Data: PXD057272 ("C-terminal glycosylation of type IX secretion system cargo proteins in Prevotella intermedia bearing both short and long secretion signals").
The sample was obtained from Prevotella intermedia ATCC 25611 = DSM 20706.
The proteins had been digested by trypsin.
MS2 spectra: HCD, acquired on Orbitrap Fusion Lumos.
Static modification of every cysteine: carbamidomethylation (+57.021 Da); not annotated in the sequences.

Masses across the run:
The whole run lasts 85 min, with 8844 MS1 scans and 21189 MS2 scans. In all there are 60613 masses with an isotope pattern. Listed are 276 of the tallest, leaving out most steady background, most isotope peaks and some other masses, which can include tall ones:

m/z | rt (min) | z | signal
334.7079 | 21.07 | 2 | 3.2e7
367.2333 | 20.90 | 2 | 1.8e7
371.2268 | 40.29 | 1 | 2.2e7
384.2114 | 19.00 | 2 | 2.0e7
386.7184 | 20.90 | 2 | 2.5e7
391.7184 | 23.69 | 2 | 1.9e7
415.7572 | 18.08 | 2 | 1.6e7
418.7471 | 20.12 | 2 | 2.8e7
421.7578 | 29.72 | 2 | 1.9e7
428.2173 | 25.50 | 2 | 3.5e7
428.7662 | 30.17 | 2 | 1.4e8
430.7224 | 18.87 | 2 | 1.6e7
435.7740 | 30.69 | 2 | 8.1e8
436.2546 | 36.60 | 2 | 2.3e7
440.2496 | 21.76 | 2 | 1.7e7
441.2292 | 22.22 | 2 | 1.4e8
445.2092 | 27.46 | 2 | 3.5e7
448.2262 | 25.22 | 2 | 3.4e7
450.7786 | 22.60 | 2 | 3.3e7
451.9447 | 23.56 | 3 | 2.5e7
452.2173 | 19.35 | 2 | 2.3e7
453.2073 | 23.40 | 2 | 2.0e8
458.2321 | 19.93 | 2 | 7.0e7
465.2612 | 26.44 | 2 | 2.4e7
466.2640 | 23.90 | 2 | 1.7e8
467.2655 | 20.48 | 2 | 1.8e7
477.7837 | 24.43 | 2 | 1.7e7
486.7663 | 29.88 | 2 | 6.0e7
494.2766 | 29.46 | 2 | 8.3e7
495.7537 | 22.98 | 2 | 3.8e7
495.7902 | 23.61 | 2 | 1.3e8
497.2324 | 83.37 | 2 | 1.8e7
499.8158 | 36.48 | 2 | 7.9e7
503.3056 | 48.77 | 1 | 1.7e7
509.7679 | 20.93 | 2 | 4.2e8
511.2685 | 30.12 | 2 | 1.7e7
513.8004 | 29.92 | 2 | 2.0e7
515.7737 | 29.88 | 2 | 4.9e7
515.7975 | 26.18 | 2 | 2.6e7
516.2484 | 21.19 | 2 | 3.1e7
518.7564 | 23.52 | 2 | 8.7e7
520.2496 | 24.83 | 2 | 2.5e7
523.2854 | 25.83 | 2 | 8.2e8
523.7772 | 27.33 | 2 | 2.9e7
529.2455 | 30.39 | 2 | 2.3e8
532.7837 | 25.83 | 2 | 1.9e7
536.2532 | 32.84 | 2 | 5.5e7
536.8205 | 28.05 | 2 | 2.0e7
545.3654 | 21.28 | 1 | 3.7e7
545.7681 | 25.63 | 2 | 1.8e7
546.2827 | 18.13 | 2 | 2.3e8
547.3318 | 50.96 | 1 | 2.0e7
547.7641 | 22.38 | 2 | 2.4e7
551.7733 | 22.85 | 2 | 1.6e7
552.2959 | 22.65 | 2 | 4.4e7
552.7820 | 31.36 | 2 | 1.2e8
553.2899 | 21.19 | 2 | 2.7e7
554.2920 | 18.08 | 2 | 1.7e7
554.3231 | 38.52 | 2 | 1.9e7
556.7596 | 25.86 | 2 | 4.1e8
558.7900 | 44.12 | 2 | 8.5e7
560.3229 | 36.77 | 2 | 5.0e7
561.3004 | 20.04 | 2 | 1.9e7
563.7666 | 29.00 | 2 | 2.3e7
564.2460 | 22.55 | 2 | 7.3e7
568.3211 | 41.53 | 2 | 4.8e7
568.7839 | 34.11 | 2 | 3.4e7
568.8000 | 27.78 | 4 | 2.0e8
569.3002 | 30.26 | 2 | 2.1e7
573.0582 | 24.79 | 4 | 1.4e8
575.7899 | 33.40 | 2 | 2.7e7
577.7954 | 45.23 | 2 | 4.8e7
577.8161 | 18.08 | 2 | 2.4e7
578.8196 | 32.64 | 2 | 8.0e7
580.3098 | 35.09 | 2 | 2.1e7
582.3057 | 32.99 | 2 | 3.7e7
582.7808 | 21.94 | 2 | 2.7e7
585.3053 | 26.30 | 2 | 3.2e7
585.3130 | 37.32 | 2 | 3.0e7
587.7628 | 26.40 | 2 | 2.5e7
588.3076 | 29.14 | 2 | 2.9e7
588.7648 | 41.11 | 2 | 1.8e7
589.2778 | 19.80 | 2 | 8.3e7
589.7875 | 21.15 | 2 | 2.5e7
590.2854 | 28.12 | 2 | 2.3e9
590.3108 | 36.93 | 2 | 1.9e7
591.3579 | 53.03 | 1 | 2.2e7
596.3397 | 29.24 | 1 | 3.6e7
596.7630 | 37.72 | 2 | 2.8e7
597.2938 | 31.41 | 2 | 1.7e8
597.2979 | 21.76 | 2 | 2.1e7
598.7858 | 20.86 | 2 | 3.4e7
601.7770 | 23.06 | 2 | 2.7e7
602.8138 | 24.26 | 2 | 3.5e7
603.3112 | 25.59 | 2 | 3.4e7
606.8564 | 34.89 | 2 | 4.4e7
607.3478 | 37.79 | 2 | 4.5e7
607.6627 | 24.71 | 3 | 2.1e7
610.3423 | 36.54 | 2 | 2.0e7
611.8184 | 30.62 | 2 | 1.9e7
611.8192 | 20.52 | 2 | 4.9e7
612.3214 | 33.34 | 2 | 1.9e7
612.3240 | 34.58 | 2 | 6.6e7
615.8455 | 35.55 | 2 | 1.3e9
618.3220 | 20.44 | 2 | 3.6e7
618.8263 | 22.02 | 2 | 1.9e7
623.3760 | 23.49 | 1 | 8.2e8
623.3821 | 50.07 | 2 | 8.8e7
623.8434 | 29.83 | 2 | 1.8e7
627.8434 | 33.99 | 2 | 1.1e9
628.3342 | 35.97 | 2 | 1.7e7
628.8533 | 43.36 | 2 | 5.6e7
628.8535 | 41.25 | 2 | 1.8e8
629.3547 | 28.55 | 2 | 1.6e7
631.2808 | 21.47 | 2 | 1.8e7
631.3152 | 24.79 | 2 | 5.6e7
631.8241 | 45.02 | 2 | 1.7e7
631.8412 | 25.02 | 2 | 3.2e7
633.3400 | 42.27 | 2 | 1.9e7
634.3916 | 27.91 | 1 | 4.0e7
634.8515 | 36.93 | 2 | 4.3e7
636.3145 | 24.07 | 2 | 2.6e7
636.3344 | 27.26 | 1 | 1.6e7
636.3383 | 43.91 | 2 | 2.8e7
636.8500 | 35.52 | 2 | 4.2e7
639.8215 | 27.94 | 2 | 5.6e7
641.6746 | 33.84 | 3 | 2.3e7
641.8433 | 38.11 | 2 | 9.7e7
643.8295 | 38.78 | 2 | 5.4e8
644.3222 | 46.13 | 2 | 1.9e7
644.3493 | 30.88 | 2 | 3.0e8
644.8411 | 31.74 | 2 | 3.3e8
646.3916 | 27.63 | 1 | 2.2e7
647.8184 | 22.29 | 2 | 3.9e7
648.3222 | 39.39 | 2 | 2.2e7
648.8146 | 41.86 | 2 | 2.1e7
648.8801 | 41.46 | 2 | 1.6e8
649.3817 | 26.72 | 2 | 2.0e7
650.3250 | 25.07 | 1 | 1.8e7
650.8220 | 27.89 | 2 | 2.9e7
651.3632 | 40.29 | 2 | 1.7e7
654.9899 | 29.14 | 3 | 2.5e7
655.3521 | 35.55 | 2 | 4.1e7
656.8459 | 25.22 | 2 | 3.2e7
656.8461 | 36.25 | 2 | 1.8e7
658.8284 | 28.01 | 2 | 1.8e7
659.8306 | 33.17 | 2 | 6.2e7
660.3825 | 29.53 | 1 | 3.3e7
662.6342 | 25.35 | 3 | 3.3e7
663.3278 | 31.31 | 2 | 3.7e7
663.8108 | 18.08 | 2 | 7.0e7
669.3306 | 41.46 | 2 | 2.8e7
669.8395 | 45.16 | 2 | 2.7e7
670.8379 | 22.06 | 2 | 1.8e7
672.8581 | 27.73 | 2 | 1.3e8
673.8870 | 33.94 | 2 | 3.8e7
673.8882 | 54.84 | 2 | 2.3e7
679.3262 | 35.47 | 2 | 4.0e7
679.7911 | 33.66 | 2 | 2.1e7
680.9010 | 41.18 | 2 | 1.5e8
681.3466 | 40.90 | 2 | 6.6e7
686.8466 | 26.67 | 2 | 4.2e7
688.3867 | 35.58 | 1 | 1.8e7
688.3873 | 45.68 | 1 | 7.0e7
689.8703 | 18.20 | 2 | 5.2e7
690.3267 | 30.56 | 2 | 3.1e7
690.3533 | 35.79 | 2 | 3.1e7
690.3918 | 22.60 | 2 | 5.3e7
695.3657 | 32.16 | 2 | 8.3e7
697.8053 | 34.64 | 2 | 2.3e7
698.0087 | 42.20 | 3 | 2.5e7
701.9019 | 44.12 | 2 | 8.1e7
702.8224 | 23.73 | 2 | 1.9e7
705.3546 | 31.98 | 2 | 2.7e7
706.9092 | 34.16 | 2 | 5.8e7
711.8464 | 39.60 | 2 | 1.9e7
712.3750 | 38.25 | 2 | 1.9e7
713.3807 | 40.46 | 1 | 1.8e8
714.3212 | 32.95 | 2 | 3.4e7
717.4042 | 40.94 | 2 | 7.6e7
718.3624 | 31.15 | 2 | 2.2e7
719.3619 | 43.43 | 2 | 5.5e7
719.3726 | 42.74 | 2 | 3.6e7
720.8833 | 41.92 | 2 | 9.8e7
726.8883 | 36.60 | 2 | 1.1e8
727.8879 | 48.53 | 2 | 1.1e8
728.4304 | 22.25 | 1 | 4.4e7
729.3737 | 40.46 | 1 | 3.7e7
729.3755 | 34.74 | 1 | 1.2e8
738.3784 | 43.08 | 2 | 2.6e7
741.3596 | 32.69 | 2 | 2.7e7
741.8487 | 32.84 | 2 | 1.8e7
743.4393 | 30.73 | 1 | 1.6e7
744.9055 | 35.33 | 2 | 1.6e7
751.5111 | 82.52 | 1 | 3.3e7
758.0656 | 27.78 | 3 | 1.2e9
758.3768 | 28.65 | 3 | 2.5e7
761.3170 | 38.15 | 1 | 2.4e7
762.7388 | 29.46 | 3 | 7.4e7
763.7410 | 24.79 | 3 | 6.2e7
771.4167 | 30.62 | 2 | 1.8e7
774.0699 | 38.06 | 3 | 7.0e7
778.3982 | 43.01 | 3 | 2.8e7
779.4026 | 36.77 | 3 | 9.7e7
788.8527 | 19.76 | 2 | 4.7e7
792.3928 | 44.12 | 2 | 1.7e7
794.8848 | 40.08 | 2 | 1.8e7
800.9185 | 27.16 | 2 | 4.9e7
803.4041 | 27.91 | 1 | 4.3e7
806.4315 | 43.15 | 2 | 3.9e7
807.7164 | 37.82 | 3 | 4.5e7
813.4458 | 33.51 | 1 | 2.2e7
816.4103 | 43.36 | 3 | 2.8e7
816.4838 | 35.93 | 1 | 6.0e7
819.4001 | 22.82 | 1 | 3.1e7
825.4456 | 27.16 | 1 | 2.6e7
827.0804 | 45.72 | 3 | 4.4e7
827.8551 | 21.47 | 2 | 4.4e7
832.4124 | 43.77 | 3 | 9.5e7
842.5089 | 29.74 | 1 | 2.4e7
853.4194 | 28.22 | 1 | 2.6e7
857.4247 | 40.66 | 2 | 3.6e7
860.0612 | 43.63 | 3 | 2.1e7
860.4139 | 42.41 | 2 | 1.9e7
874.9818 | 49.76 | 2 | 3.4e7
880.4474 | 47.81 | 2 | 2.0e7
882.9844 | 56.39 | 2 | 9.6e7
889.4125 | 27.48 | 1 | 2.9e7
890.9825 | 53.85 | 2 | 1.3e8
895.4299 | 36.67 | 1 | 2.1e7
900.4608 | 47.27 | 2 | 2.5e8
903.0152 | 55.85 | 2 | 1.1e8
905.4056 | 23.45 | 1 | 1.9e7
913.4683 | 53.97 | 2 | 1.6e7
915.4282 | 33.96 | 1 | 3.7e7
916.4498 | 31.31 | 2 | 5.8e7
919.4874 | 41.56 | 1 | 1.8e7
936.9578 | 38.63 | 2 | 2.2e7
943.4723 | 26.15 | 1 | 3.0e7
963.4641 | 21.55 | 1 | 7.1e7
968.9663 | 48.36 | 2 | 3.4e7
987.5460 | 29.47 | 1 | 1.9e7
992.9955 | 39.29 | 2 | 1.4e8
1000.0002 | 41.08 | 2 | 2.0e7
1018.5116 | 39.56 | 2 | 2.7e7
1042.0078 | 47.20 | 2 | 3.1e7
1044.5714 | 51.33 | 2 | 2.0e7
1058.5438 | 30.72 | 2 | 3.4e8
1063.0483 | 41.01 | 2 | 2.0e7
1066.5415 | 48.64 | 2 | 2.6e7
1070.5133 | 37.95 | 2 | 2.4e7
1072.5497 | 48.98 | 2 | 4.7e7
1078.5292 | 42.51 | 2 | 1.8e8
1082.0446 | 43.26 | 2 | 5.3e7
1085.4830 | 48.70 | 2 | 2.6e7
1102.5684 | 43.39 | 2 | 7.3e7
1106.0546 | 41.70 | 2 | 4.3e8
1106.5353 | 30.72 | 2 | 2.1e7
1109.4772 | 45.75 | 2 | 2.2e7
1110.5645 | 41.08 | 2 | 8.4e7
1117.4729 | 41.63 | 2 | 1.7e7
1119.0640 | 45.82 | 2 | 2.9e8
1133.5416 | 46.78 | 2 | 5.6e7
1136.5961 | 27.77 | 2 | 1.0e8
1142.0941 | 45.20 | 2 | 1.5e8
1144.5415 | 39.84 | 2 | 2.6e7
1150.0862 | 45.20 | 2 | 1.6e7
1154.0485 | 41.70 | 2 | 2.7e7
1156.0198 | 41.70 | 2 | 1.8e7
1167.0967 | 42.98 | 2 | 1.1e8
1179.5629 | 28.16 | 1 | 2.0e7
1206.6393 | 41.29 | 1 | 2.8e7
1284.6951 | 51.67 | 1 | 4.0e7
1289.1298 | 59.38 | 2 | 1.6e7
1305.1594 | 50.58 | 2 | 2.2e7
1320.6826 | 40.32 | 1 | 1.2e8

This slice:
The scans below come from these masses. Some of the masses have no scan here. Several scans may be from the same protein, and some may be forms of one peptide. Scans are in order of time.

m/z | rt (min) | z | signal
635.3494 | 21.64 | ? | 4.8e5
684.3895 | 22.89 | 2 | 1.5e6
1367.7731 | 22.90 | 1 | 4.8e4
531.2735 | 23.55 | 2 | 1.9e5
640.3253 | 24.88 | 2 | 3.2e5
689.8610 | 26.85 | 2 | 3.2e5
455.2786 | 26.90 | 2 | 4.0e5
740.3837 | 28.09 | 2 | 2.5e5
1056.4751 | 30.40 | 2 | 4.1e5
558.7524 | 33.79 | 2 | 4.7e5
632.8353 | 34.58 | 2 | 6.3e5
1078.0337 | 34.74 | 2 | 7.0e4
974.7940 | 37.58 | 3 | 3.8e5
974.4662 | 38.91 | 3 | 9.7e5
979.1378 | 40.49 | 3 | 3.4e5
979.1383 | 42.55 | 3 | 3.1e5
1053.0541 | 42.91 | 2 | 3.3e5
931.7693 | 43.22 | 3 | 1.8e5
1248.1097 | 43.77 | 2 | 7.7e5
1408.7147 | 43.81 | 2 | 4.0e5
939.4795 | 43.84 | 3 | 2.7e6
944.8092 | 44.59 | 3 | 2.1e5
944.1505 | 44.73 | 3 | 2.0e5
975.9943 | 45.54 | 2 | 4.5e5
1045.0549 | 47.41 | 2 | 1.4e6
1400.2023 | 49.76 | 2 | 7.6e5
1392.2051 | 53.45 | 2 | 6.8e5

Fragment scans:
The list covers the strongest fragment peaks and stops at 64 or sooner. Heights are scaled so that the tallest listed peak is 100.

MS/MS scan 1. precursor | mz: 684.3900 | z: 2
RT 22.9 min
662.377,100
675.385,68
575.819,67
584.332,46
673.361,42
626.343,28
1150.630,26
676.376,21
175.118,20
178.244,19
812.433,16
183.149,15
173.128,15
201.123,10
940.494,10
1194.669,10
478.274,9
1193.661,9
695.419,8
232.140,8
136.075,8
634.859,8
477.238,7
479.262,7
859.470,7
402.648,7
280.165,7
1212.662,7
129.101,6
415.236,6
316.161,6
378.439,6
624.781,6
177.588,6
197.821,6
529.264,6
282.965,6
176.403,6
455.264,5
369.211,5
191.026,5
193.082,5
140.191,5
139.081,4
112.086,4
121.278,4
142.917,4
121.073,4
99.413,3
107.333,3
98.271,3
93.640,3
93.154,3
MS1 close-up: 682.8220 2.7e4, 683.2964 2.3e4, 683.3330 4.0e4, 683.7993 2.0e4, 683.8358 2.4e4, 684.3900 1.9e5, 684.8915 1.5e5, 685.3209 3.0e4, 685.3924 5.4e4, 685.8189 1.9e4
ID: VTPIQRPVGSTGR [firm]
Peak labels:
675.385	precursor-18^2
575.819	y11-17^2
584.332	y11^2
673.361	y7
626.343	y12-17^2
1150.630	y11-17
175.118	y1
812.433	y8-17
173.128	a2
201.123	b2
940.494	y9-17
1194.669	b12 13C
1193.661	b12
695.419	b6
232.140	y2
634.859	y12^2
477.238	y5
479.262	y9^2
280.165	b3-18
415.236	y8^2
316.161	y3-17
112.086	immonium R-17

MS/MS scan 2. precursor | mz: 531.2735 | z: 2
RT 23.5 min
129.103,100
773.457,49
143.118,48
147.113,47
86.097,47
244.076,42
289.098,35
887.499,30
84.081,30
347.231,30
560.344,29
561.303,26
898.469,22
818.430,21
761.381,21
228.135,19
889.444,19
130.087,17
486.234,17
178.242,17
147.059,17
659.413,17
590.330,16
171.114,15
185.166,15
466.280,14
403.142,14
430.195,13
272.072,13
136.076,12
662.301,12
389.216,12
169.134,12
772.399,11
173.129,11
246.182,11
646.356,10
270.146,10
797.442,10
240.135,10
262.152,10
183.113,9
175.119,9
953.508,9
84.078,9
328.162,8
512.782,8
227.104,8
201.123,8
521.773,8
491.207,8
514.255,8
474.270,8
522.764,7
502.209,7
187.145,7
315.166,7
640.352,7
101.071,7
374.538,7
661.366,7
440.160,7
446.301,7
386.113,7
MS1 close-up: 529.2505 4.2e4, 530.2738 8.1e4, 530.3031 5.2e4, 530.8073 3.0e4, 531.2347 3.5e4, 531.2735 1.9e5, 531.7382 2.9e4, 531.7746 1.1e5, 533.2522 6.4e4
ID: (+43.01)-MNNVNVTVK [tentative]
Peak labels:
129.103	y1-18
773.457	y7
147.113	y1
289.098	b2
887.499	y8
84.081	immonium K-17
347.231	y3
560.344	y5
130.087	y1-17
147.059	a1
659.413	y6
403.142	b3
272.072	b2-17
246.182	y2
328.162	internal-NNV
522.764	precursor-17^2
502.209	b4
315.166	internal-NVT
446.301	y4
386.113	b3-17

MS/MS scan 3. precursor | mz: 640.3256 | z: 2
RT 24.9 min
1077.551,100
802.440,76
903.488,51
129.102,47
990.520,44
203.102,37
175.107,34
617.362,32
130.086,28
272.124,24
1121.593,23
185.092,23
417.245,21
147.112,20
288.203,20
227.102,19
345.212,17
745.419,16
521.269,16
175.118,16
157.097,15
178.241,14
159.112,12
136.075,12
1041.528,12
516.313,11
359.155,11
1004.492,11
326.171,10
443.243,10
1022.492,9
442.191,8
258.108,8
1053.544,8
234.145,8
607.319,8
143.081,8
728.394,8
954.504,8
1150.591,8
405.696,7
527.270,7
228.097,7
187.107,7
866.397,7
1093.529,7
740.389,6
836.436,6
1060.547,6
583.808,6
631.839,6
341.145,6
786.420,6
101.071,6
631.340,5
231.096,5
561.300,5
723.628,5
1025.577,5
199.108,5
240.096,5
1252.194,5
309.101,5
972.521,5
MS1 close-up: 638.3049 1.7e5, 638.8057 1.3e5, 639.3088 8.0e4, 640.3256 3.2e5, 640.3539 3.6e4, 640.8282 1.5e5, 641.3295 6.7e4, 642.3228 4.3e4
ID: TTSSTGQTVELR [firm]
Peak labels:
1077.551	y10
802.440	y7
903.488	y8
990.520	y9
203.102	b2
175.107	a2
617.362	y5
272.124	b3-18
185.092	b2-18
417.245	y3
288.203	y2
745.419	y6
175.118	y1
516.313	y4
359.155	b4-18
443.243	y8-18^2
728.394	y6-17
101.071	immonium Q

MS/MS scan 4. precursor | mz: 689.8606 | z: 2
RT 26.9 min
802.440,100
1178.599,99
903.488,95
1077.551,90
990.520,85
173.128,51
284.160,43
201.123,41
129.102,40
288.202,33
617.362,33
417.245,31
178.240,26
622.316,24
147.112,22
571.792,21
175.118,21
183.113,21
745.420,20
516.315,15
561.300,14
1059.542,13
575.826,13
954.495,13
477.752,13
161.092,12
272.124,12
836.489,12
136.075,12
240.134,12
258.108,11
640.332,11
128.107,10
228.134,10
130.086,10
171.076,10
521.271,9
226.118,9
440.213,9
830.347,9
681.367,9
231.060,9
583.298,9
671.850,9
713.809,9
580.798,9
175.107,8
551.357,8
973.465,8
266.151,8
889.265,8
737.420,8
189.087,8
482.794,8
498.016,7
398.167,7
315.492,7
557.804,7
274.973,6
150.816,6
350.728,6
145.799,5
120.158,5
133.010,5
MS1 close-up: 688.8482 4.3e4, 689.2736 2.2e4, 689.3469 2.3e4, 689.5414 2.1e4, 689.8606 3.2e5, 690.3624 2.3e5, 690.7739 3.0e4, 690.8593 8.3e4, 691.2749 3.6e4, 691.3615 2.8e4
Against scan 3, this peptide measures about 99.07 Da heavier. The peaks in common include that scan's y3, y4, y5, y6, y7, y8, y9 and y10.
ID: VTTSSTGQTVELR [firm]
Peak labels:
802.440	y7
1178.599	y11
903.488	y8
1077.551	y10
990.520	y9
173.128	a2
284.160	b3-18
201.123	b2
288.202	y2
617.362	y5
417.245	y3
175.118	y1
183.113	b2-18
745.420	y6
516.315	y4
1059.542	y10-18
161.092	internal-TS-28
640.332	y12^2
171.076	internal-TS-18
580.798	y11-18^2
189.087	internal-TS

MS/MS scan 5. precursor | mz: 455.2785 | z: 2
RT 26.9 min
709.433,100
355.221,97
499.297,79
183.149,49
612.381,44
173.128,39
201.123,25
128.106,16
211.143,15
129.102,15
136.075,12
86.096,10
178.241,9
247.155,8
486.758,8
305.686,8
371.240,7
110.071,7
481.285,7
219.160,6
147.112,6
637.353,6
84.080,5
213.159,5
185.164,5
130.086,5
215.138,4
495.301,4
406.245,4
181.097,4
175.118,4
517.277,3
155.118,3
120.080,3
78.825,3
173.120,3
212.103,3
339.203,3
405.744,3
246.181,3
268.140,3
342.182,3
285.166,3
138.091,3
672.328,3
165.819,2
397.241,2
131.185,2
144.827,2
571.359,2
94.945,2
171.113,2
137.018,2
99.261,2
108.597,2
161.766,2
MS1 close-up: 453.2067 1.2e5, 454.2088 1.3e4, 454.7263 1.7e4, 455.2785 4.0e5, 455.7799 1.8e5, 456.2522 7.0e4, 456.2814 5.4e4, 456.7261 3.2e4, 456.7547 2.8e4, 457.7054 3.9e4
Relative to scan 1, the neutral mass is about 458.22 Da lighter. Recurring here: scan 1's b2. Shifted by that mass, divided by the ion's charge: that scan's y7 to 215.138 (y2 here), y11^2 to 355.221 (y6^2 here), y12^2 to 405.744 (y7^2 here).
ID: VTPIQRPV [firm]
Peak labels:
709.433	y6
355.221	y6^2
499.297	y4
183.149	internal-PI-28
612.381	y5
173.128	a2
201.123	b2
211.143	internal-PI
86.096	immonium L/I
371.240	y3
481.285	y4-18
215.138	y2
495.301	internal-PIQR
339.203	b6-18^2
405.744	y7^2
285.166	internal-QR

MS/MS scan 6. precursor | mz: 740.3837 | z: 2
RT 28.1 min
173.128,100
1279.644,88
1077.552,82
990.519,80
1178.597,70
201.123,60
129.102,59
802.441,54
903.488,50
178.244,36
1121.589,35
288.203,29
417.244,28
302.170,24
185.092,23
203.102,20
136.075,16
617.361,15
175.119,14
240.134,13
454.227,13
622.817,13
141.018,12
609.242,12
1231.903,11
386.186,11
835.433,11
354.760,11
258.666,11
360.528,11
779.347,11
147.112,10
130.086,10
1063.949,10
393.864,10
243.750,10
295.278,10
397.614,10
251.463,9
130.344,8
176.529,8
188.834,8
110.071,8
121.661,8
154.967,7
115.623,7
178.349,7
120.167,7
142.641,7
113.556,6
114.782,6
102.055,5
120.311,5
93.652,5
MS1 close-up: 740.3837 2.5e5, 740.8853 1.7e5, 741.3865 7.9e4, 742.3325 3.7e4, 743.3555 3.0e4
Compared with scan 4, the neutral mass is about 101.05 Da heavier. The peaks in common include that scan's y2, y3, y5, y7, y8, y9, y10 and y11. Moved by the same mass: that scan's b2 to 302.170 (b3 here).
ID: TVTTSSTGQTVELR [firm]
Peak labels:
173.128	a2
1279.644	y12
1077.552	y10
990.519	y9
1178.597	y11
201.123	b2
802.441	y7
903.488	y8
288.203	y2
417.244	y3
302.170	b3
185.092	internal-TT-18
203.102	internal-TT
617.361	y5
175.119	y1
102.055	immonium E

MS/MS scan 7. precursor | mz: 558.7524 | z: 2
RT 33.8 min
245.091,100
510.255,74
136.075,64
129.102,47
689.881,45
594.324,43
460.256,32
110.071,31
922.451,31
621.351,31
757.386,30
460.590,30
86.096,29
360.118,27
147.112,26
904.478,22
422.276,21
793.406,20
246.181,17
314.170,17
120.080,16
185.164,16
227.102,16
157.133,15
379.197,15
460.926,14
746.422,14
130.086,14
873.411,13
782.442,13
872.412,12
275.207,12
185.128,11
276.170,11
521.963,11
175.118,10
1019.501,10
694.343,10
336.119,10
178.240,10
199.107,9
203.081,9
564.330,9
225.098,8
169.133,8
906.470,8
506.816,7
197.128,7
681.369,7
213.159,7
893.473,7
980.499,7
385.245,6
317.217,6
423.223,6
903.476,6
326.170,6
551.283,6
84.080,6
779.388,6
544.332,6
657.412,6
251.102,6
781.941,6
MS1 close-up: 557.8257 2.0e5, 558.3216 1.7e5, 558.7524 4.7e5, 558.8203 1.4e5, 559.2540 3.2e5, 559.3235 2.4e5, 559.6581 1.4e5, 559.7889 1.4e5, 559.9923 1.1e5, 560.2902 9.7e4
ID: FD(-18.01)DYGDFKK [good]
Peak labels:
245.091	b2
136.075	immonium Y
129.102	y1-18
594.324	y5
757.386	y6
360.118	b3
147.112	y1
422.276	y3
120.080	immonium F
379.197	y6^2
130.086	y1-17
873.411	y7 13C
872.412	y7
275.207	y2
336.119	internal-DYG
84.080	immonium K-17

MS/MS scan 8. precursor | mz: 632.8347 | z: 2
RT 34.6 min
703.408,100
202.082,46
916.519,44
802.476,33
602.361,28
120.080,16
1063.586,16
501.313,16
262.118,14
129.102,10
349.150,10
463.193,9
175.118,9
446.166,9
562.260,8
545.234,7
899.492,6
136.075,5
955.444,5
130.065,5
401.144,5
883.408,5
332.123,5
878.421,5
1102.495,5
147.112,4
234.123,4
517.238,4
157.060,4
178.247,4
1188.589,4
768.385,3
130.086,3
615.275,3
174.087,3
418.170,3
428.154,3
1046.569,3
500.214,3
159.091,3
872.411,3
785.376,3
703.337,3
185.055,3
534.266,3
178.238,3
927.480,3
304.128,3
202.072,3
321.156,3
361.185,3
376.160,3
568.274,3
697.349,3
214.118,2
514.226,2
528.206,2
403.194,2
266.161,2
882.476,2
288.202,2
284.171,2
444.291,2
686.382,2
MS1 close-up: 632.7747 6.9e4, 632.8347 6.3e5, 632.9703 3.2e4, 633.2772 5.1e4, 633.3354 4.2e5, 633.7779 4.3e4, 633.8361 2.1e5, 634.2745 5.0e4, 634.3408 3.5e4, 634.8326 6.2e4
ID: SNFNVTTGGVIR [firm]
Peak labels:
703.408	y7
202.082	b2
916.519	y9
802.476	y8
602.361	y6
120.080	immonium F
1063.586	y10
501.313	y5
262.118	internal-NF
349.150	b3
463.193	b4
175.118	y1
446.166	b4-17
562.260	b5
545.234	b5-17
899.492	y9-17
332.123	b3-17
234.123	internal-NF-28
174.087	a2
1046.569	y10-17
185.055	b2-17
534.266	a5
321.156	a3
361.185	internal-FNV
376.160	internal-NFN
214.118	internal-NV
288.202	y2
444.291	y4
686.382	y7-17

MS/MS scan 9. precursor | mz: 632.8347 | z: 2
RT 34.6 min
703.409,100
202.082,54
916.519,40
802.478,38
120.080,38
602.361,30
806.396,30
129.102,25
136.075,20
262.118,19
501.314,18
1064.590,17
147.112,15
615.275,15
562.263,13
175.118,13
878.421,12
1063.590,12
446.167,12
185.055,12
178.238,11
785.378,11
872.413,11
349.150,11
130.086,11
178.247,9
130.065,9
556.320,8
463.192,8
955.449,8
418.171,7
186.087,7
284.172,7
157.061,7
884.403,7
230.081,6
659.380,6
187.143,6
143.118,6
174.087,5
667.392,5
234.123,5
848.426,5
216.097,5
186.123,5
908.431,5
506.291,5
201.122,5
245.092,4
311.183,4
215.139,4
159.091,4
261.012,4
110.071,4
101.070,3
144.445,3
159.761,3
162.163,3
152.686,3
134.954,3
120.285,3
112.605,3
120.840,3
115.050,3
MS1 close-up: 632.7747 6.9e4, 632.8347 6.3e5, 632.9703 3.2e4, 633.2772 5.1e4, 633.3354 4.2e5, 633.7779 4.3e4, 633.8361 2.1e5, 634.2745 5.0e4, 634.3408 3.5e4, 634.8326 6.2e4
Same precursor as scan 8 and at about the same time. Recurring here: that scan's b5, y1, y5, y6, y7, y8, y9 and y10.
ID: SNFNVTTGGVIR [firm]
Peak labels:
703.409	y7
202.082	b2
916.519	y9
802.478	y8
120.080	immonium F
602.361	y6
262.118	internal-NF
501.314	y5
562.263	b5
175.118	y1
1063.590	y10
446.167	b4-17
185.055	b2-17
349.150	b3
463.192	b4
174.087	a2
234.123	internal-NF-28
216.097	internal-TGG
201.122	internal-VT
115.050	internal-GG

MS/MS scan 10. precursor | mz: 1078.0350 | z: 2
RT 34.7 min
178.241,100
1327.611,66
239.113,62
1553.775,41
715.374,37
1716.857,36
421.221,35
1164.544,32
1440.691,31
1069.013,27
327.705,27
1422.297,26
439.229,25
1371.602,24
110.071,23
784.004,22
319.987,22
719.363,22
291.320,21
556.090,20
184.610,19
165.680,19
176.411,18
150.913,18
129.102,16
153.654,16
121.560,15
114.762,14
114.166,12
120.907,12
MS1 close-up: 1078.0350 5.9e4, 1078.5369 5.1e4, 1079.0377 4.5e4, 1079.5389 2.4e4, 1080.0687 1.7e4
ID: HTTVYLIYETTNNAGQTTK [good]
Peak labels:
1327.611	y12
239.113	b2
1553.775	y14
715.374	b6
421.221	b4-18
1164.544	y11
1440.691	y13
439.229	b4
110.071	immonium H
719.363	y7
129.102	y1-18

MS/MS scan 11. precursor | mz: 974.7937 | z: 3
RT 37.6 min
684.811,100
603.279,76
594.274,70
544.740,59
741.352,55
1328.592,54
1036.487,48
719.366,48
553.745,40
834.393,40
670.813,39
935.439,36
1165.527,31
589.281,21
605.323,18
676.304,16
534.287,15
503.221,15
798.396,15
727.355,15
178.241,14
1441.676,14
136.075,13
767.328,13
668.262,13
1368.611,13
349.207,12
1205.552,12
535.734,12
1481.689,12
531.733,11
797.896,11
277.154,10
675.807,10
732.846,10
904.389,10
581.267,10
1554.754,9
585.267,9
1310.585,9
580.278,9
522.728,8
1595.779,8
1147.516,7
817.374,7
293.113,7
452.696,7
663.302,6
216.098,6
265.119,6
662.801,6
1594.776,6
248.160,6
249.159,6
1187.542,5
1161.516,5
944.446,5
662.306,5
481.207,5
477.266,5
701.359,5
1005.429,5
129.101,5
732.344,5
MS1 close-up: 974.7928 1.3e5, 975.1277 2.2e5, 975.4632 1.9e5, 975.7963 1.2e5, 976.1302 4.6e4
ID: NTADHEVHTTVYLIYETTN(+0.98)NAGQTTK [good]
Peak labels:
684.811	b12^2
603.279	b11^2
594.274	b11-18^2
544.740	b10-18^2
741.352	b13^2
1328.592	y12
1036.487	y10
719.366	y7
553.745	b10^2
834.393	y8
935.439	y9
1165.527	y11
605.323	y6
676.304	b12-17^2
534.287	y5
503.221	b9^2
798.396	b14^2 13C
1441.676	y13
136.075	immonium Y
767.328	b7
668.262	b6
1368.611	b12
349.207	y3
1205.552	b11
1481.689	b13
797.896	b14^2
277.154	internal-YL
675.807	b12-18^2
732.846	b13-17^2
904.389	b8
1554.754	y14
1310.585	y12-18
1595.779	b14 13C
1147.516	y11-18
817.374	y8-17
293.113	internal-YE
452.696	b8^2
216.098	b2
265.119	internal-YE-28
1594.776	b14
248.160	y2
249.159	internal-YL-28
1187.542	b11-18
481.207	internal-DHEV
477.266	y4
701.359	y7-18
1005.429	b9
129.101	y1-18
732.344	b13-18^2

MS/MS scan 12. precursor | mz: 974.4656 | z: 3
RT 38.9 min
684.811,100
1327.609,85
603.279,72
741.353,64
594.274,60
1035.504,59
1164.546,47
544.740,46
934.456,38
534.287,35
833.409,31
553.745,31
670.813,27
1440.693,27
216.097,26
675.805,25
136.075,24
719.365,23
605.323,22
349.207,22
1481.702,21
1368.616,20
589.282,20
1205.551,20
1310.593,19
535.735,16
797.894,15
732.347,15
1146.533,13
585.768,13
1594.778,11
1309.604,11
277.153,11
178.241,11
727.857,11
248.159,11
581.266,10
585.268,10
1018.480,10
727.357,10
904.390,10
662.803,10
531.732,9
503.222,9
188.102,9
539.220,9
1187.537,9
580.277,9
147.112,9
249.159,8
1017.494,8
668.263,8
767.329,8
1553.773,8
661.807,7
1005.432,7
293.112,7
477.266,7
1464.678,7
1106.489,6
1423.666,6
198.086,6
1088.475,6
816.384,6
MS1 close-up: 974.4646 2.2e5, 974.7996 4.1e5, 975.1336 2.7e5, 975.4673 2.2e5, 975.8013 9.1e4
Relative to scan 11, the neutral mass is about 0.98 Da lighter. Shared peaks include scan 11's b14, b14^2, y2, y3, y4, y5, y6 and y7. Shifted by that mass: that scan's y8 to 833.409, y9 to 934.456, y10 to 1035.504, y11 to 1164.546, y12 to 1327.609.
ID: NTADHEVHTTVYLIYETTNNAGQTTK [firm]
Peak labels:
684.811	b12^2
1327.609	y12
603.279	b11^2
741.353	b13^2
594.274	b11-18^2
1035.504	y10
1164.546	y11
544.740	b10-18^2
934.456	y9
534.287	y5
833.409	y8
553.745	b10^2
1440.693	y13
216.097	b2
675.805	b12-18^2
136.075	immonium Y
719.365	y7
605.323	y6
349.207	y3
1481.702	b13
1368.616	b12
1205.551	b11
1310.593	y12-17
797.894	b14^2
732.347	b13-18^2
1146.533	y11-18
1594.778	b14
1309.604	y12-18
277.153	internal-YL
248.159	y2
1018.480	y10-17
904.390	b8
503.222	b9^2
188.102	a2
539.220	b5
1187.537	b11-18
147.112	y1
249.159	internal-YL-28
1017.494	y10-18
668.263	b6
767.329	b7
1553.773	y14
1005.432	b9
293.112	internal-YE
477.266	y4
1464.678	b13-17
1106.489	b10
1423.666	y13-17
198.086	b2-18
1088.475	b10-18
816.384	y8-17

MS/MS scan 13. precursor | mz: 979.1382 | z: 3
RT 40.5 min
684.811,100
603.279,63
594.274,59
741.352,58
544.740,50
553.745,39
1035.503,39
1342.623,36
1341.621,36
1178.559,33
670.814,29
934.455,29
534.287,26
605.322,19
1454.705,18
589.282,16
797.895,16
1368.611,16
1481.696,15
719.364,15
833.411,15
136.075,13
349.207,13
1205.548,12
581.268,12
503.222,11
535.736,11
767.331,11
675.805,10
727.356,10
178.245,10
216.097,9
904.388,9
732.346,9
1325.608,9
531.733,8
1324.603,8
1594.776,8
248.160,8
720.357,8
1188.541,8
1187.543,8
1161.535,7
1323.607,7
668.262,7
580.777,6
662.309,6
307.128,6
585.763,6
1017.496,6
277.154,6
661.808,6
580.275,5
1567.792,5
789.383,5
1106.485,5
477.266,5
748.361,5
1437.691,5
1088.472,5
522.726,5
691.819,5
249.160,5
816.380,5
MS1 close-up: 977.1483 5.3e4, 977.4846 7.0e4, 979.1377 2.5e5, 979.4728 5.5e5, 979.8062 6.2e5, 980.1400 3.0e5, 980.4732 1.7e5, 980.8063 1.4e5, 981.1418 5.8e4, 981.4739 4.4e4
Against scan 12, the neutral mass is about 14.02 Da heavier. Recurring here: scan 12's y3, y4, y5, y6, y7, y8, y9 and y10. Moved by the same mass: that scan's y11 to 1178.559, y12 to 1341.621, y13 to 1454.705, y14 to 1567.792.
ID: NTADHEVHTTVYLIYE(+14.02)TTNNAGQTTK [good]
Peak labels:
684.811	b12^2
603.279	b11^2
594.274	b11-18^2
741.352	b13^2
544.740	b10-18^2
553.745	b10^2
1035.503	y10
1342.623	y12 13C
1341.621	y12
1178.559	y11
934.455	y9
534.287	y5
605.322	y6
1454.705	y13
797.895	b14^2
1368.611	b12
1481.696	b13
719.364	y7
833.411	y8
136.075	immonium Y
349.207	y3
1205.548	b11
581.268	y11-17^2
503.222	b9^2
767.331	b7
675.805	b12-18^2
216.097	b2
904.388	b8
732.346	b13-18^2
1325.608	y12-17 13C
1324.603	y12-17
1594.776	b14
248.160	y2
1188.541	b11-18 13C
1187.543	b11-18
1161.535	y11-17
1323.607	y12-18
668.262	b6
580.777	y11-18^2
662.309	y12-18^2
307.128	internal-YE(+14.02)
1017.496	y10-18
277.154	internal-YL
1567.792	y14
789.383	b14-17^2
1106.485	b10
477.266	y4
1437.691	y13-17
1088.472	b10-18
249.160	internal-YL-28
816.380	y8-17

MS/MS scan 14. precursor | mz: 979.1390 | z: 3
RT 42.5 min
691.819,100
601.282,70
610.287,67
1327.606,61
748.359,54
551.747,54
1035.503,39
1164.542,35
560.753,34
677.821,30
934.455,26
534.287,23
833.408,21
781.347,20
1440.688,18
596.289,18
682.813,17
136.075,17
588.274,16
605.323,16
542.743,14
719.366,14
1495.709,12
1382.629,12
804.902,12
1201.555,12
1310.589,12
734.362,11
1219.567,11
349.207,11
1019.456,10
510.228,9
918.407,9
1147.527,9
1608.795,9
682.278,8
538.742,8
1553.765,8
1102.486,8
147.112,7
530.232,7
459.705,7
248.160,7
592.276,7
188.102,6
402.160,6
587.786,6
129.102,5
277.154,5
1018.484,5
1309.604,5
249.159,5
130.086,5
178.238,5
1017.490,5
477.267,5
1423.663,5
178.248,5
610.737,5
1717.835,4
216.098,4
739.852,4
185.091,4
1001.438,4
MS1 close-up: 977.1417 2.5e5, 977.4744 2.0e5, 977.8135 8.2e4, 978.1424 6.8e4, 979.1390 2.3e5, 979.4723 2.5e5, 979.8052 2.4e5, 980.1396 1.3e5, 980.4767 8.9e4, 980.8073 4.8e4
The same precursor as scan 13, but 2 min later. A modification may sit on another residue here, which would move the fragments between the two sites. The peaks in common include scan 13's y3, y4, y5, y6, y7, y8, y9 and y10.
ID: NTADHE(+14.02)VHTTVYLIYETTNNAGQTTK [good]
Peak labels:
691.819	b12^2
601.282	b11-18^2
610.287	b11^2
1327.606	y12
748.359	b13^2
551.747	b10-18^2
1035.503	y10
1164.542	y11
560.753	b10^2
934.455	y9
534.287	y5
833.408	y8
781.347	b7
1440.688	y13
682.813	b12-18^2
136.075	immonium Y
605.323	y6
719.366	y7
1495.709	b13
1382.629	b12
804.902	b14^2
1201.555	b21^2
1310.589	y12-17
1219.567	b11
349.207	y3
1019.456	b9
510.228	b9^2
918.407	b8
1147.527	y11-17
1608.795	b14
682.278	b6
1553.765	y14
1102.486	b10-18
147.112	y1
459.705	b8^2
248.160	y2
188.102	a2
402.160	b4
129.102	y1-18
277.154	internal-YL
1018.484	y10-17
1309.604	y12-18
249.159	internal-YL-28
130.086	y1-17
1017.490	y10-18
477.267	y4
1423.663	y13-17
216.098	b2
739.852	b13-17^2
1001.438	b9-18

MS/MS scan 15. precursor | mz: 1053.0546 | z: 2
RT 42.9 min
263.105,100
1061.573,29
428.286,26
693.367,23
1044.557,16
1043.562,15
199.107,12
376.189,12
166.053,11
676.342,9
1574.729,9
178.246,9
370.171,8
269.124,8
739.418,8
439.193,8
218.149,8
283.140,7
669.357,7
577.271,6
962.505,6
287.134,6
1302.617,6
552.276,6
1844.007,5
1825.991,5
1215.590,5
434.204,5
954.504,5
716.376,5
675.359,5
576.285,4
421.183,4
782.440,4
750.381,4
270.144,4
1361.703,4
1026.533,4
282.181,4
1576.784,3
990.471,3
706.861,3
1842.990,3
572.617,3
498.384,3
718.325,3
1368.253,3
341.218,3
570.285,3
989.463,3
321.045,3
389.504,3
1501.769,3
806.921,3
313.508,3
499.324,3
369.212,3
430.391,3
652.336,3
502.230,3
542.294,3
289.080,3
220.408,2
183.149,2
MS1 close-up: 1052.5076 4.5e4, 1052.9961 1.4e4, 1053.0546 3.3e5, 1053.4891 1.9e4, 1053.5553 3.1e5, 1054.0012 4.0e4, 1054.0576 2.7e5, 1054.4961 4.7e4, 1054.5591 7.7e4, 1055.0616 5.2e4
ID: QLHSQVPATVPANSSIVLPM(+15.99) [fair] / QLHSQVPATVPANSSIVLP(+15.99)M [speculative]
Peak labels, taking the likeliest candidate:
263.105	y2
1061.573	b10
693.367	b6
1044.557	b10-18 13C
1043.562	b10-18
199.107	y2-64
376.189	y3
166.053	y1
676.342	b6-17
370.171	internal-PANS
283.140	internal-PAN
577.271	b5-17
962.505	b9
1844.007	b18 13C
1825.991	b18-17
675.359	b6-18
576.285	b5-18
750.381	b15-18^2
270.144	internal-PAT
1026.533	y10-18
706.861	b14-18^2
1842.990	b18
570.285	internal-PANSSI
806.921	b16-18^2
369.212	internal-VPAT

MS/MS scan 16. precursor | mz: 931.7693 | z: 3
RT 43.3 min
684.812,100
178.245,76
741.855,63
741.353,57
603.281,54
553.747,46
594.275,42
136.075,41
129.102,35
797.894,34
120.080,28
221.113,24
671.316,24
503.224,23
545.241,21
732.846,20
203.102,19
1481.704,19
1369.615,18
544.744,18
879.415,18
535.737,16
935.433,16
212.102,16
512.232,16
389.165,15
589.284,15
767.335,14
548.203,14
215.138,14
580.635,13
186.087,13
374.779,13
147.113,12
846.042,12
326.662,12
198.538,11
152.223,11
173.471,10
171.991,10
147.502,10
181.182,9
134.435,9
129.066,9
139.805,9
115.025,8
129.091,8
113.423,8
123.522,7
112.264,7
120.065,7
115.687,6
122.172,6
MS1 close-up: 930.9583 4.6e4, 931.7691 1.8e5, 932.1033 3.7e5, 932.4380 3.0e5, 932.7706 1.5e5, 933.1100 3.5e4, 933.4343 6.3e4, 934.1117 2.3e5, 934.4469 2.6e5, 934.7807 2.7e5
Compared with scan 12, the neutral mass is about 128.09 Da lighter. The peaks in common include that scan's b7, b9^2, b10^2, b11^2, b12^2, b13, b13^2 and b14^2. Moved by the same mass: that scan's y3 to 221.113 (y2 here).
ID: NTADHEVHTTVYLIYETTNNAGQTT [good]
Peak labels:
684.812	b12^2
741.855	b13^2 13C
741.353	b13^2
603.281	b11^2
553.747	b10^2
594.275	b11-18^2
136.075	immonium Y
797.894	b14^2
221.113	y2
503.224	b9^2
545.241	b10-17^2
732.846	b13-17^2
203.102	y2-18
1481.704	b13
544.744	b10-18^2
879.415	b15^2
935.433	b16-17^2
389.165	y4-17
767.335	b7
186.087	internal-NA
129.066	internal-AG
120.065	y1

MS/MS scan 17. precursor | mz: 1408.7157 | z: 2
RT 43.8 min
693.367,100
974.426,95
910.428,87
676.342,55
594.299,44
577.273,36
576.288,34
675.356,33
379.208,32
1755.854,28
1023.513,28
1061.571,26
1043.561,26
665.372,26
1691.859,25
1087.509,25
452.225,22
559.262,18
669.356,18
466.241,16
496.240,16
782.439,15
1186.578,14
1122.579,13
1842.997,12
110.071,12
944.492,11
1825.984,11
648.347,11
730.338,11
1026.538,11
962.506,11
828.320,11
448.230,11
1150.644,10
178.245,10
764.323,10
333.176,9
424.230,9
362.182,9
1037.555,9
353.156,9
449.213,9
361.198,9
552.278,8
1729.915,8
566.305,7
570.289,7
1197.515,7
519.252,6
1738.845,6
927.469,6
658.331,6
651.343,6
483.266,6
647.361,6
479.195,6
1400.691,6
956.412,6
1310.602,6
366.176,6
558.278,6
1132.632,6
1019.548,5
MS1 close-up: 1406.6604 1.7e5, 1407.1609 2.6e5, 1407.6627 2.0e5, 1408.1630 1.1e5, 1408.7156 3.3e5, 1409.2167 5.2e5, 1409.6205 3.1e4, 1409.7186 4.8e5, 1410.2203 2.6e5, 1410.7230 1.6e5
ID: QLHSQVPATVPANSSIVLPM(+15.99)SFYADK [good]
Peak labels:
693.367	b6
974.426	y8
910.428	y8-64
676.342	b6-17
594.299	b5
577.273	b5-17
576.288	b5-18
675.356	b6-18
379.208	b3
1755.854	y16
1023.513	y9-64
1061.571	b10
1043.561	b10-18
665.372	a6
1691.859	y16-64
1087.509	y9
452.225	internal-HSQV
466.241	b4
496.240	y4
1186.578	y10
1122.579	y10-64
1842.997	b18
110.071	immonium H
944.492	b9-18
1825.984	b18-17
730.338	y6
962.506	b9
448.230	b4-18
333.176	y3
362.182	b3-17
353.156	internal-HSQ
449.213	b4-17
361.198	b3-18
1729.915	b17
566.305	a5
570.289	internal-PANSSI
1738.845	y16-17
479.195	internal-PM(+15.99)SF
956.412	y8-18

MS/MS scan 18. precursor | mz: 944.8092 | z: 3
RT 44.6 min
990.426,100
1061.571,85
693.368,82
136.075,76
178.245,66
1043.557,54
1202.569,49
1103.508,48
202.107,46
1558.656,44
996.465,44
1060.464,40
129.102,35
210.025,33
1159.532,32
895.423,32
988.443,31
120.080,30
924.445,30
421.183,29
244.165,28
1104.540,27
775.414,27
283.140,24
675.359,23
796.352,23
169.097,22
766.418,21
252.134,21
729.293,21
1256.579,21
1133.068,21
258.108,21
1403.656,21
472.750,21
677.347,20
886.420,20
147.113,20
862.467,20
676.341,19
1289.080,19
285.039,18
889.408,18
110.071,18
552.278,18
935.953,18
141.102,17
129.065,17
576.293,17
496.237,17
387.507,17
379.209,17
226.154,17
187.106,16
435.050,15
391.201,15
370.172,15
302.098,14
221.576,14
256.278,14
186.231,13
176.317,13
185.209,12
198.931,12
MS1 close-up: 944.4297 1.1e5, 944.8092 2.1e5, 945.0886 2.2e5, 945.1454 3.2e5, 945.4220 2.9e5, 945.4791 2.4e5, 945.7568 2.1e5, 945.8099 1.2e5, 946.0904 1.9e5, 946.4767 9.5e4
ID: QLHSQVPATVPANSSIVLPM(+31.99)SFYADK [tentative]
Peak labels:
990.426	y8
1061.571	b10
693.368	b6
136.075	immonium Y
1043.557	b10-18
1202.569	y10
1103.508	y9
129.102	y1-18
120.080	immonium F
283.140	internal-PAN
675.359	b6-18
729.293	internal-PM(+31.99)SFYA
472.750	b9-18^2
886.420	y16^2
147.113	y1
676.341	b6-17
110.071	immonium H
935.953	y17^2
576.293	b5-18
496.237	y4
379.209	b3
370.172	internal-PANS

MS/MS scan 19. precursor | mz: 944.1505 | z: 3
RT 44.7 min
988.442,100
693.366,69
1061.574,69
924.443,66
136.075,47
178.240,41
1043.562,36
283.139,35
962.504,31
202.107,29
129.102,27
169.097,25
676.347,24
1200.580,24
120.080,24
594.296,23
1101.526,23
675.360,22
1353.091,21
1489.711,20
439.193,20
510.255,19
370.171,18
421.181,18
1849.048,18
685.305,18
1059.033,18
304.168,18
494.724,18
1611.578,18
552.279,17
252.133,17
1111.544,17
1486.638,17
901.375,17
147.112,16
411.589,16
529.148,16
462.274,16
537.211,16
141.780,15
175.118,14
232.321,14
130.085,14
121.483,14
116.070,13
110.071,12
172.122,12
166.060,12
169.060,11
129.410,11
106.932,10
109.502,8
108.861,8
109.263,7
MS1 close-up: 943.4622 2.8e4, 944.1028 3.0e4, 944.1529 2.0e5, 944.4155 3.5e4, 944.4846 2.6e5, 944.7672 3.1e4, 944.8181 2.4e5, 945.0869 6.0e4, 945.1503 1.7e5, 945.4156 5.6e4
ID: unidentified

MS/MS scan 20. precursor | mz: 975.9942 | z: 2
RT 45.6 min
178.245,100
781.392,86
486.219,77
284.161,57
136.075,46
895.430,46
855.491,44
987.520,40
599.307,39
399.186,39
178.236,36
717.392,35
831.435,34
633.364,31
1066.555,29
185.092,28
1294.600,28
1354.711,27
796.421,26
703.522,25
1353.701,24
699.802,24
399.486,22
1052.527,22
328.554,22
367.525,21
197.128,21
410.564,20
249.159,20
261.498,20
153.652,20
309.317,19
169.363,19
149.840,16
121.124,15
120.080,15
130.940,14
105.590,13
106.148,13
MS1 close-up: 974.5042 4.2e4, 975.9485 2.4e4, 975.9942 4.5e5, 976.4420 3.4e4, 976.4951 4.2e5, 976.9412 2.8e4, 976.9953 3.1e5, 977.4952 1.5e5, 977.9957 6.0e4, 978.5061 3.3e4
ID: SPVSDISTLGVNPNYLM(+15.99)K [good]
Peak labels:
781.392	y6
486.219	b5
284.161	b3
136.075	immonium Y
895.430	y7
987.520	y9-64
599.307	b6
399.186	internal-PVSD
717.392	y6-64
831.435	y7-64
185.092	b2

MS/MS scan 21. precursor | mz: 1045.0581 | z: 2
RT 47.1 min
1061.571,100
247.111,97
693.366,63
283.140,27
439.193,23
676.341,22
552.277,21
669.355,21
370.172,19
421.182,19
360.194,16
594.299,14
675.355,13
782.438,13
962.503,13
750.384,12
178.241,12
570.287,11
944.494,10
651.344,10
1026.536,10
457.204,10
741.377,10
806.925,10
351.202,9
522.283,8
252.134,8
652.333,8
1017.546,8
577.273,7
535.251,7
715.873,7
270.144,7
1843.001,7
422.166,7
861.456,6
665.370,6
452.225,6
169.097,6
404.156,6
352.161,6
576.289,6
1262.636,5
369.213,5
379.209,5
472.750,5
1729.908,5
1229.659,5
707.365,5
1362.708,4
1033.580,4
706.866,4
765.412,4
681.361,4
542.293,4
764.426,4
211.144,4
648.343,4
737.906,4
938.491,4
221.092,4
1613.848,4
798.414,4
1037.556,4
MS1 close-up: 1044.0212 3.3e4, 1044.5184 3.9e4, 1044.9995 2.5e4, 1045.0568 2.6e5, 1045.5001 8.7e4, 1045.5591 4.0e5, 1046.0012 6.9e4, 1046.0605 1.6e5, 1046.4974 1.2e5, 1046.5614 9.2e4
Relative to scan 17, the neutral mass is about 727.32 Da lighter. Shared peaks include that scan's b3, b5, b6, b9, b10, b17 and b18. Shifted by that mass: scan 17's y8 to 247.111 (y2 here), y9 to 360.194 (y3 here).
ID: QLHSQVPATVPANSSIVLPM [firm]
Peak labels:
1061.571	b10
247.111	y2
693.366	b6
283.140	internal-PAN
676.341	b6-17
370.172	internal-PANS
360.194	y3
594.299	b5
675.355	b6-18
962.503	b9
750.384	b15-18^2
570.287	internal-PANSSI
944.494	b9-18
457.204	internal-PANSS
806.925	b16-18^2
522.283	b10-18^2
252.134	internal-PAT-18
577.273	b5-17
715.873	b14^2
270.144	internal-PAT
1843.001	b18
861.456	b8
665.370	a6
452.225	internal-HSQV
169.097	internal-PA
576.289	b5-18
369.213	internal-VPAT
379.209	b3
1729.908	b17
1229.659	b12
707.365	b14-17^2
1033.580	a10
706.866	b14-18^2
211.144	internal-LP

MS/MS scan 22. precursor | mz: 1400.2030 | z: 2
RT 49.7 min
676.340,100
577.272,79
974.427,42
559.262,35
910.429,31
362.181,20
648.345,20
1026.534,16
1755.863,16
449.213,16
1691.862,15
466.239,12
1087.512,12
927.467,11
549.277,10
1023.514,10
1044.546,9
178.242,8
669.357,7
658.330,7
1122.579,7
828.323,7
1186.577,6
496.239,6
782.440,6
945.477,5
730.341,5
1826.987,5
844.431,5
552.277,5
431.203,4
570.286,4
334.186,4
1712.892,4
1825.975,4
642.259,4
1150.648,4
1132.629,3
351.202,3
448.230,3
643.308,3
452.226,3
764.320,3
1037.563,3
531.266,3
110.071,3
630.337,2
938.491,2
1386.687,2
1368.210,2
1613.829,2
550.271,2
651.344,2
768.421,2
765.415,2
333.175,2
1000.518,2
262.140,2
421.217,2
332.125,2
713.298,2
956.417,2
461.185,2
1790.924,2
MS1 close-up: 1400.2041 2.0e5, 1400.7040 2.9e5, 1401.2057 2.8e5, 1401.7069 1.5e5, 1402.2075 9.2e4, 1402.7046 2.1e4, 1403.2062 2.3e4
Compared with scan 17, the neutral mass is about 17.03 Da lighter. Shared peaks include scan 17's y3, y4, y6, y8, y9, y10 and y16. Shifted by that mass: scan 17's b3 to 362.181, b4 to 449.213, b5 to 577.272, b6 to 676.340, b9 to 945.477.
ID: (-17.03)-QLHSQVPATVPANSSIVLPM(+15.99)SFYADK [firm]
Peak labels:
676.340	b6
577.272	b5
974.427	y8
559.262	b5-18
910.429	y8-64
362.181	b3
648.345	a6
1026.534	b10-18
1755.863	y16
449.213	b4
1691.862	y16-64
466.239	internal-LHSQ
1087.512	y9
927.467	b9-18
549.277	a5
1023.514	y9-64
1044.546	b10
658.330	b6-18
1122.579	y10-64
1186.577	y10
496.239	y4
945.477	b9
730.341	y6
1826.987	b18 13C
844.431	b8
431.203	b4-18
570.286	internal-PANSSI
334.186	a3
1712.892	b17
1825.975	b18
642.259	internal-PM(+15.99)SFY
643.308	y5
452.226	internal-HSQV
110.071	immonium H
1386.687	y12
1368.210	precursor-64^2
1613.829	b16
333.175	y3
262.140	y2
421.217	a4
332.125	internal-PM(+15.99)S
713.298	internal-PM(+15.99)SFYA
956.417	y8-18
1790.924	y17-64

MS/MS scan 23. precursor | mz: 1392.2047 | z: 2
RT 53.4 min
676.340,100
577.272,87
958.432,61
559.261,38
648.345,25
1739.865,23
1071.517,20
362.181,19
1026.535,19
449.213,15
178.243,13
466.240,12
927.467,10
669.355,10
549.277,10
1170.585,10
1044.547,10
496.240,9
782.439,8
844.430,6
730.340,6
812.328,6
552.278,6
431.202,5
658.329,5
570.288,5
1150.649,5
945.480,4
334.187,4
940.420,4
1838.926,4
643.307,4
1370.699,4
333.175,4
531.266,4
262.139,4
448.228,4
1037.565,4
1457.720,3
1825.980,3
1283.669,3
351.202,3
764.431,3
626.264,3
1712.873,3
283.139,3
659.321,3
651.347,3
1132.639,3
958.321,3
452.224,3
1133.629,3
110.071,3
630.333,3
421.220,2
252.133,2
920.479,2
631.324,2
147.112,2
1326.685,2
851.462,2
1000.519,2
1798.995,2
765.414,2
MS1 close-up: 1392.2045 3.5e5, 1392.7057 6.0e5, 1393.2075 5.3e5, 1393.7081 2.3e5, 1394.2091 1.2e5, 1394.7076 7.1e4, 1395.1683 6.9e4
Compared with scan 22, the neutral mass is about 16.00 Da lighter. Shared peaks include that scan's b9, b10, b18, y2, y3, y4, y5 and y6. Moved by the same mass: that scan's y8 to 958.432, y9 to 1071.517, y10 to 1170.585, y12 to 1370.699, y16 to 1739.865.
ID: (-17.03)-QLHSQVPATVPANSSIVLPMSFYADK [firm]
Peak labels:
676.340	b6
577.272	b5
958.432	y8
559.261	b5-18
648.345	a6
1739.865	y16
1071.517	y9
362.181	b3
1026.535	b10-18
449.213	b4
466.240	internal-LHSQ
927.467	b9-18
549.277	a5
1170.585	y10
1044.547	b10
496.240	y4
844.430	b8
730.340	y6
431.202	b4-18
658.329	b6-18
570.288	internal-PANSSI
945.480	b9
334.187	a3
940.420	y8-18
1838.926	y17
643.307	y5
1370.699	y12
333.175	y3
262.139	y2
1457.720	y13
1825.980	b18
1283.669	y11
626.264	internal-PMSFY
283.139	internal-PAN
452.224	internal-HSQV
110.071	immonium H
421.220	a4
147.112	y1
1326.685	b13

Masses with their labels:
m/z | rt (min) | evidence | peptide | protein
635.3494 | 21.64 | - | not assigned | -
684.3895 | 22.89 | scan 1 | VTPIQRPVGSTGR | Trypsin (A0A2G9IF22)
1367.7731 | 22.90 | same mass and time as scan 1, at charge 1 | VTPIQRPVGSTGR | Trypsin (A0A2G9IF22)
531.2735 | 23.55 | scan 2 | (+43.01)-MNNVNVTVK (uncertain) | Trypsin (A0A2G9IF22), if the peptide is right
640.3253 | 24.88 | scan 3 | TTSSTGQTVELR | Trypsin (A0A2G9IF22)
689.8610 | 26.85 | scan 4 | VTTSSTGQTVELR | Trypsin (A0A2G9IF22)
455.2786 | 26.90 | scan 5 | VTPIQRPV | Trypsin (A0A2G9IF22)
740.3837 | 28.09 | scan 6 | TVTTSSTGQTVELR | Trypsin (A0A2G9IF22)
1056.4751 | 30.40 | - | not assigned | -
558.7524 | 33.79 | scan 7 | FD(-18.01)DYGDFKK | Trypsin (A0A2G9IF22)
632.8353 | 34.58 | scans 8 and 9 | SNFNVTTGGVIR | Trypsin (A0A2G9IF22)
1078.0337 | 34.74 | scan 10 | HTTVYLIYETTNNAGQTTK | Trypsin (A0A2G9IF22)
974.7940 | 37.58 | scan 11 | NTADHEVHTTVYLIYETTN(+0.98)NAGQTTK | Trypsin (A0A2G9IF22)
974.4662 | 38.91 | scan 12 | NTADHEVHTTVYLIYETTNNAGQTTK | Trypsin (A0A2G9IF22)
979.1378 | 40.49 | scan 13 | NTADHEVHTTVYLIYE(+14.02)TTNNAGQTTK | Trypsin (A0A2G9IF22)
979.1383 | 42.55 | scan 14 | NTADHE(+14.02)VHTTVYLIYETTNNAGQTTK | Trypsin (A0A2G9IF22)
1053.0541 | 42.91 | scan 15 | QLHSQVPATVPANSSIVLPM(+15.99) (site uncertain) | Trypsin (A0A2G9IF22)
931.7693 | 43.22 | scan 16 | NTADHEVHTTVYLIYETTNNAGQTT | Trypsin (A0A2G9IF22)
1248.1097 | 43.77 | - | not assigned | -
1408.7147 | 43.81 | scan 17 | QLHSQVPATVPANSSIVLPM(+15.99)SFYADK | Trypsin (A0A2G9IF22)
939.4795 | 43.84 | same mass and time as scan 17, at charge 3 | QLHSQVPATVPANSSIVLPM(+15.99)SFYADK | Trypsin (A0A2G9IF22)
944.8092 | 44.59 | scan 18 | QLHSQVPATVPANSSIVLPM(+31.99)SFYADK (only a guess) | Trypsin (A0A2G9IF22), if the peptide is right
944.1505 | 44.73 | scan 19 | not assigned | -
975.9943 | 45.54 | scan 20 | SPVSDISTLGVNPNYLM(+15.99)K | Trypsin (A0A2G9IF22)
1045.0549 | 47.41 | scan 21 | QLHSQVPATVPANSSIVLPM | Trypsin (A0A2G9IF22)
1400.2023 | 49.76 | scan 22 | (-17.03)-QLHSQVPATVPANSSIVLPM(+15.99)SFYADK | Trypsin (A0A2G9IF22)
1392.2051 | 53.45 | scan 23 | (-17.03)-QLHSQVPATVPANSSIVLPMSFYADK | Trypsin (A0A2G9IF22)

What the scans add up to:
- Scans 1, 3, 4, 5, 6, 7, 8, 9, 10, 11, 12, 13, 14, 15, 16, 17, 20, 21, 22 and 23: 13 peptides of Trypsin (CUC04_01350, A0A2G9IF22). These scans cover residues 444-461, 477-489, 499-521, 525-536 and 547-598 of its 1050 residues. Scans 2 and 18 may belong here too.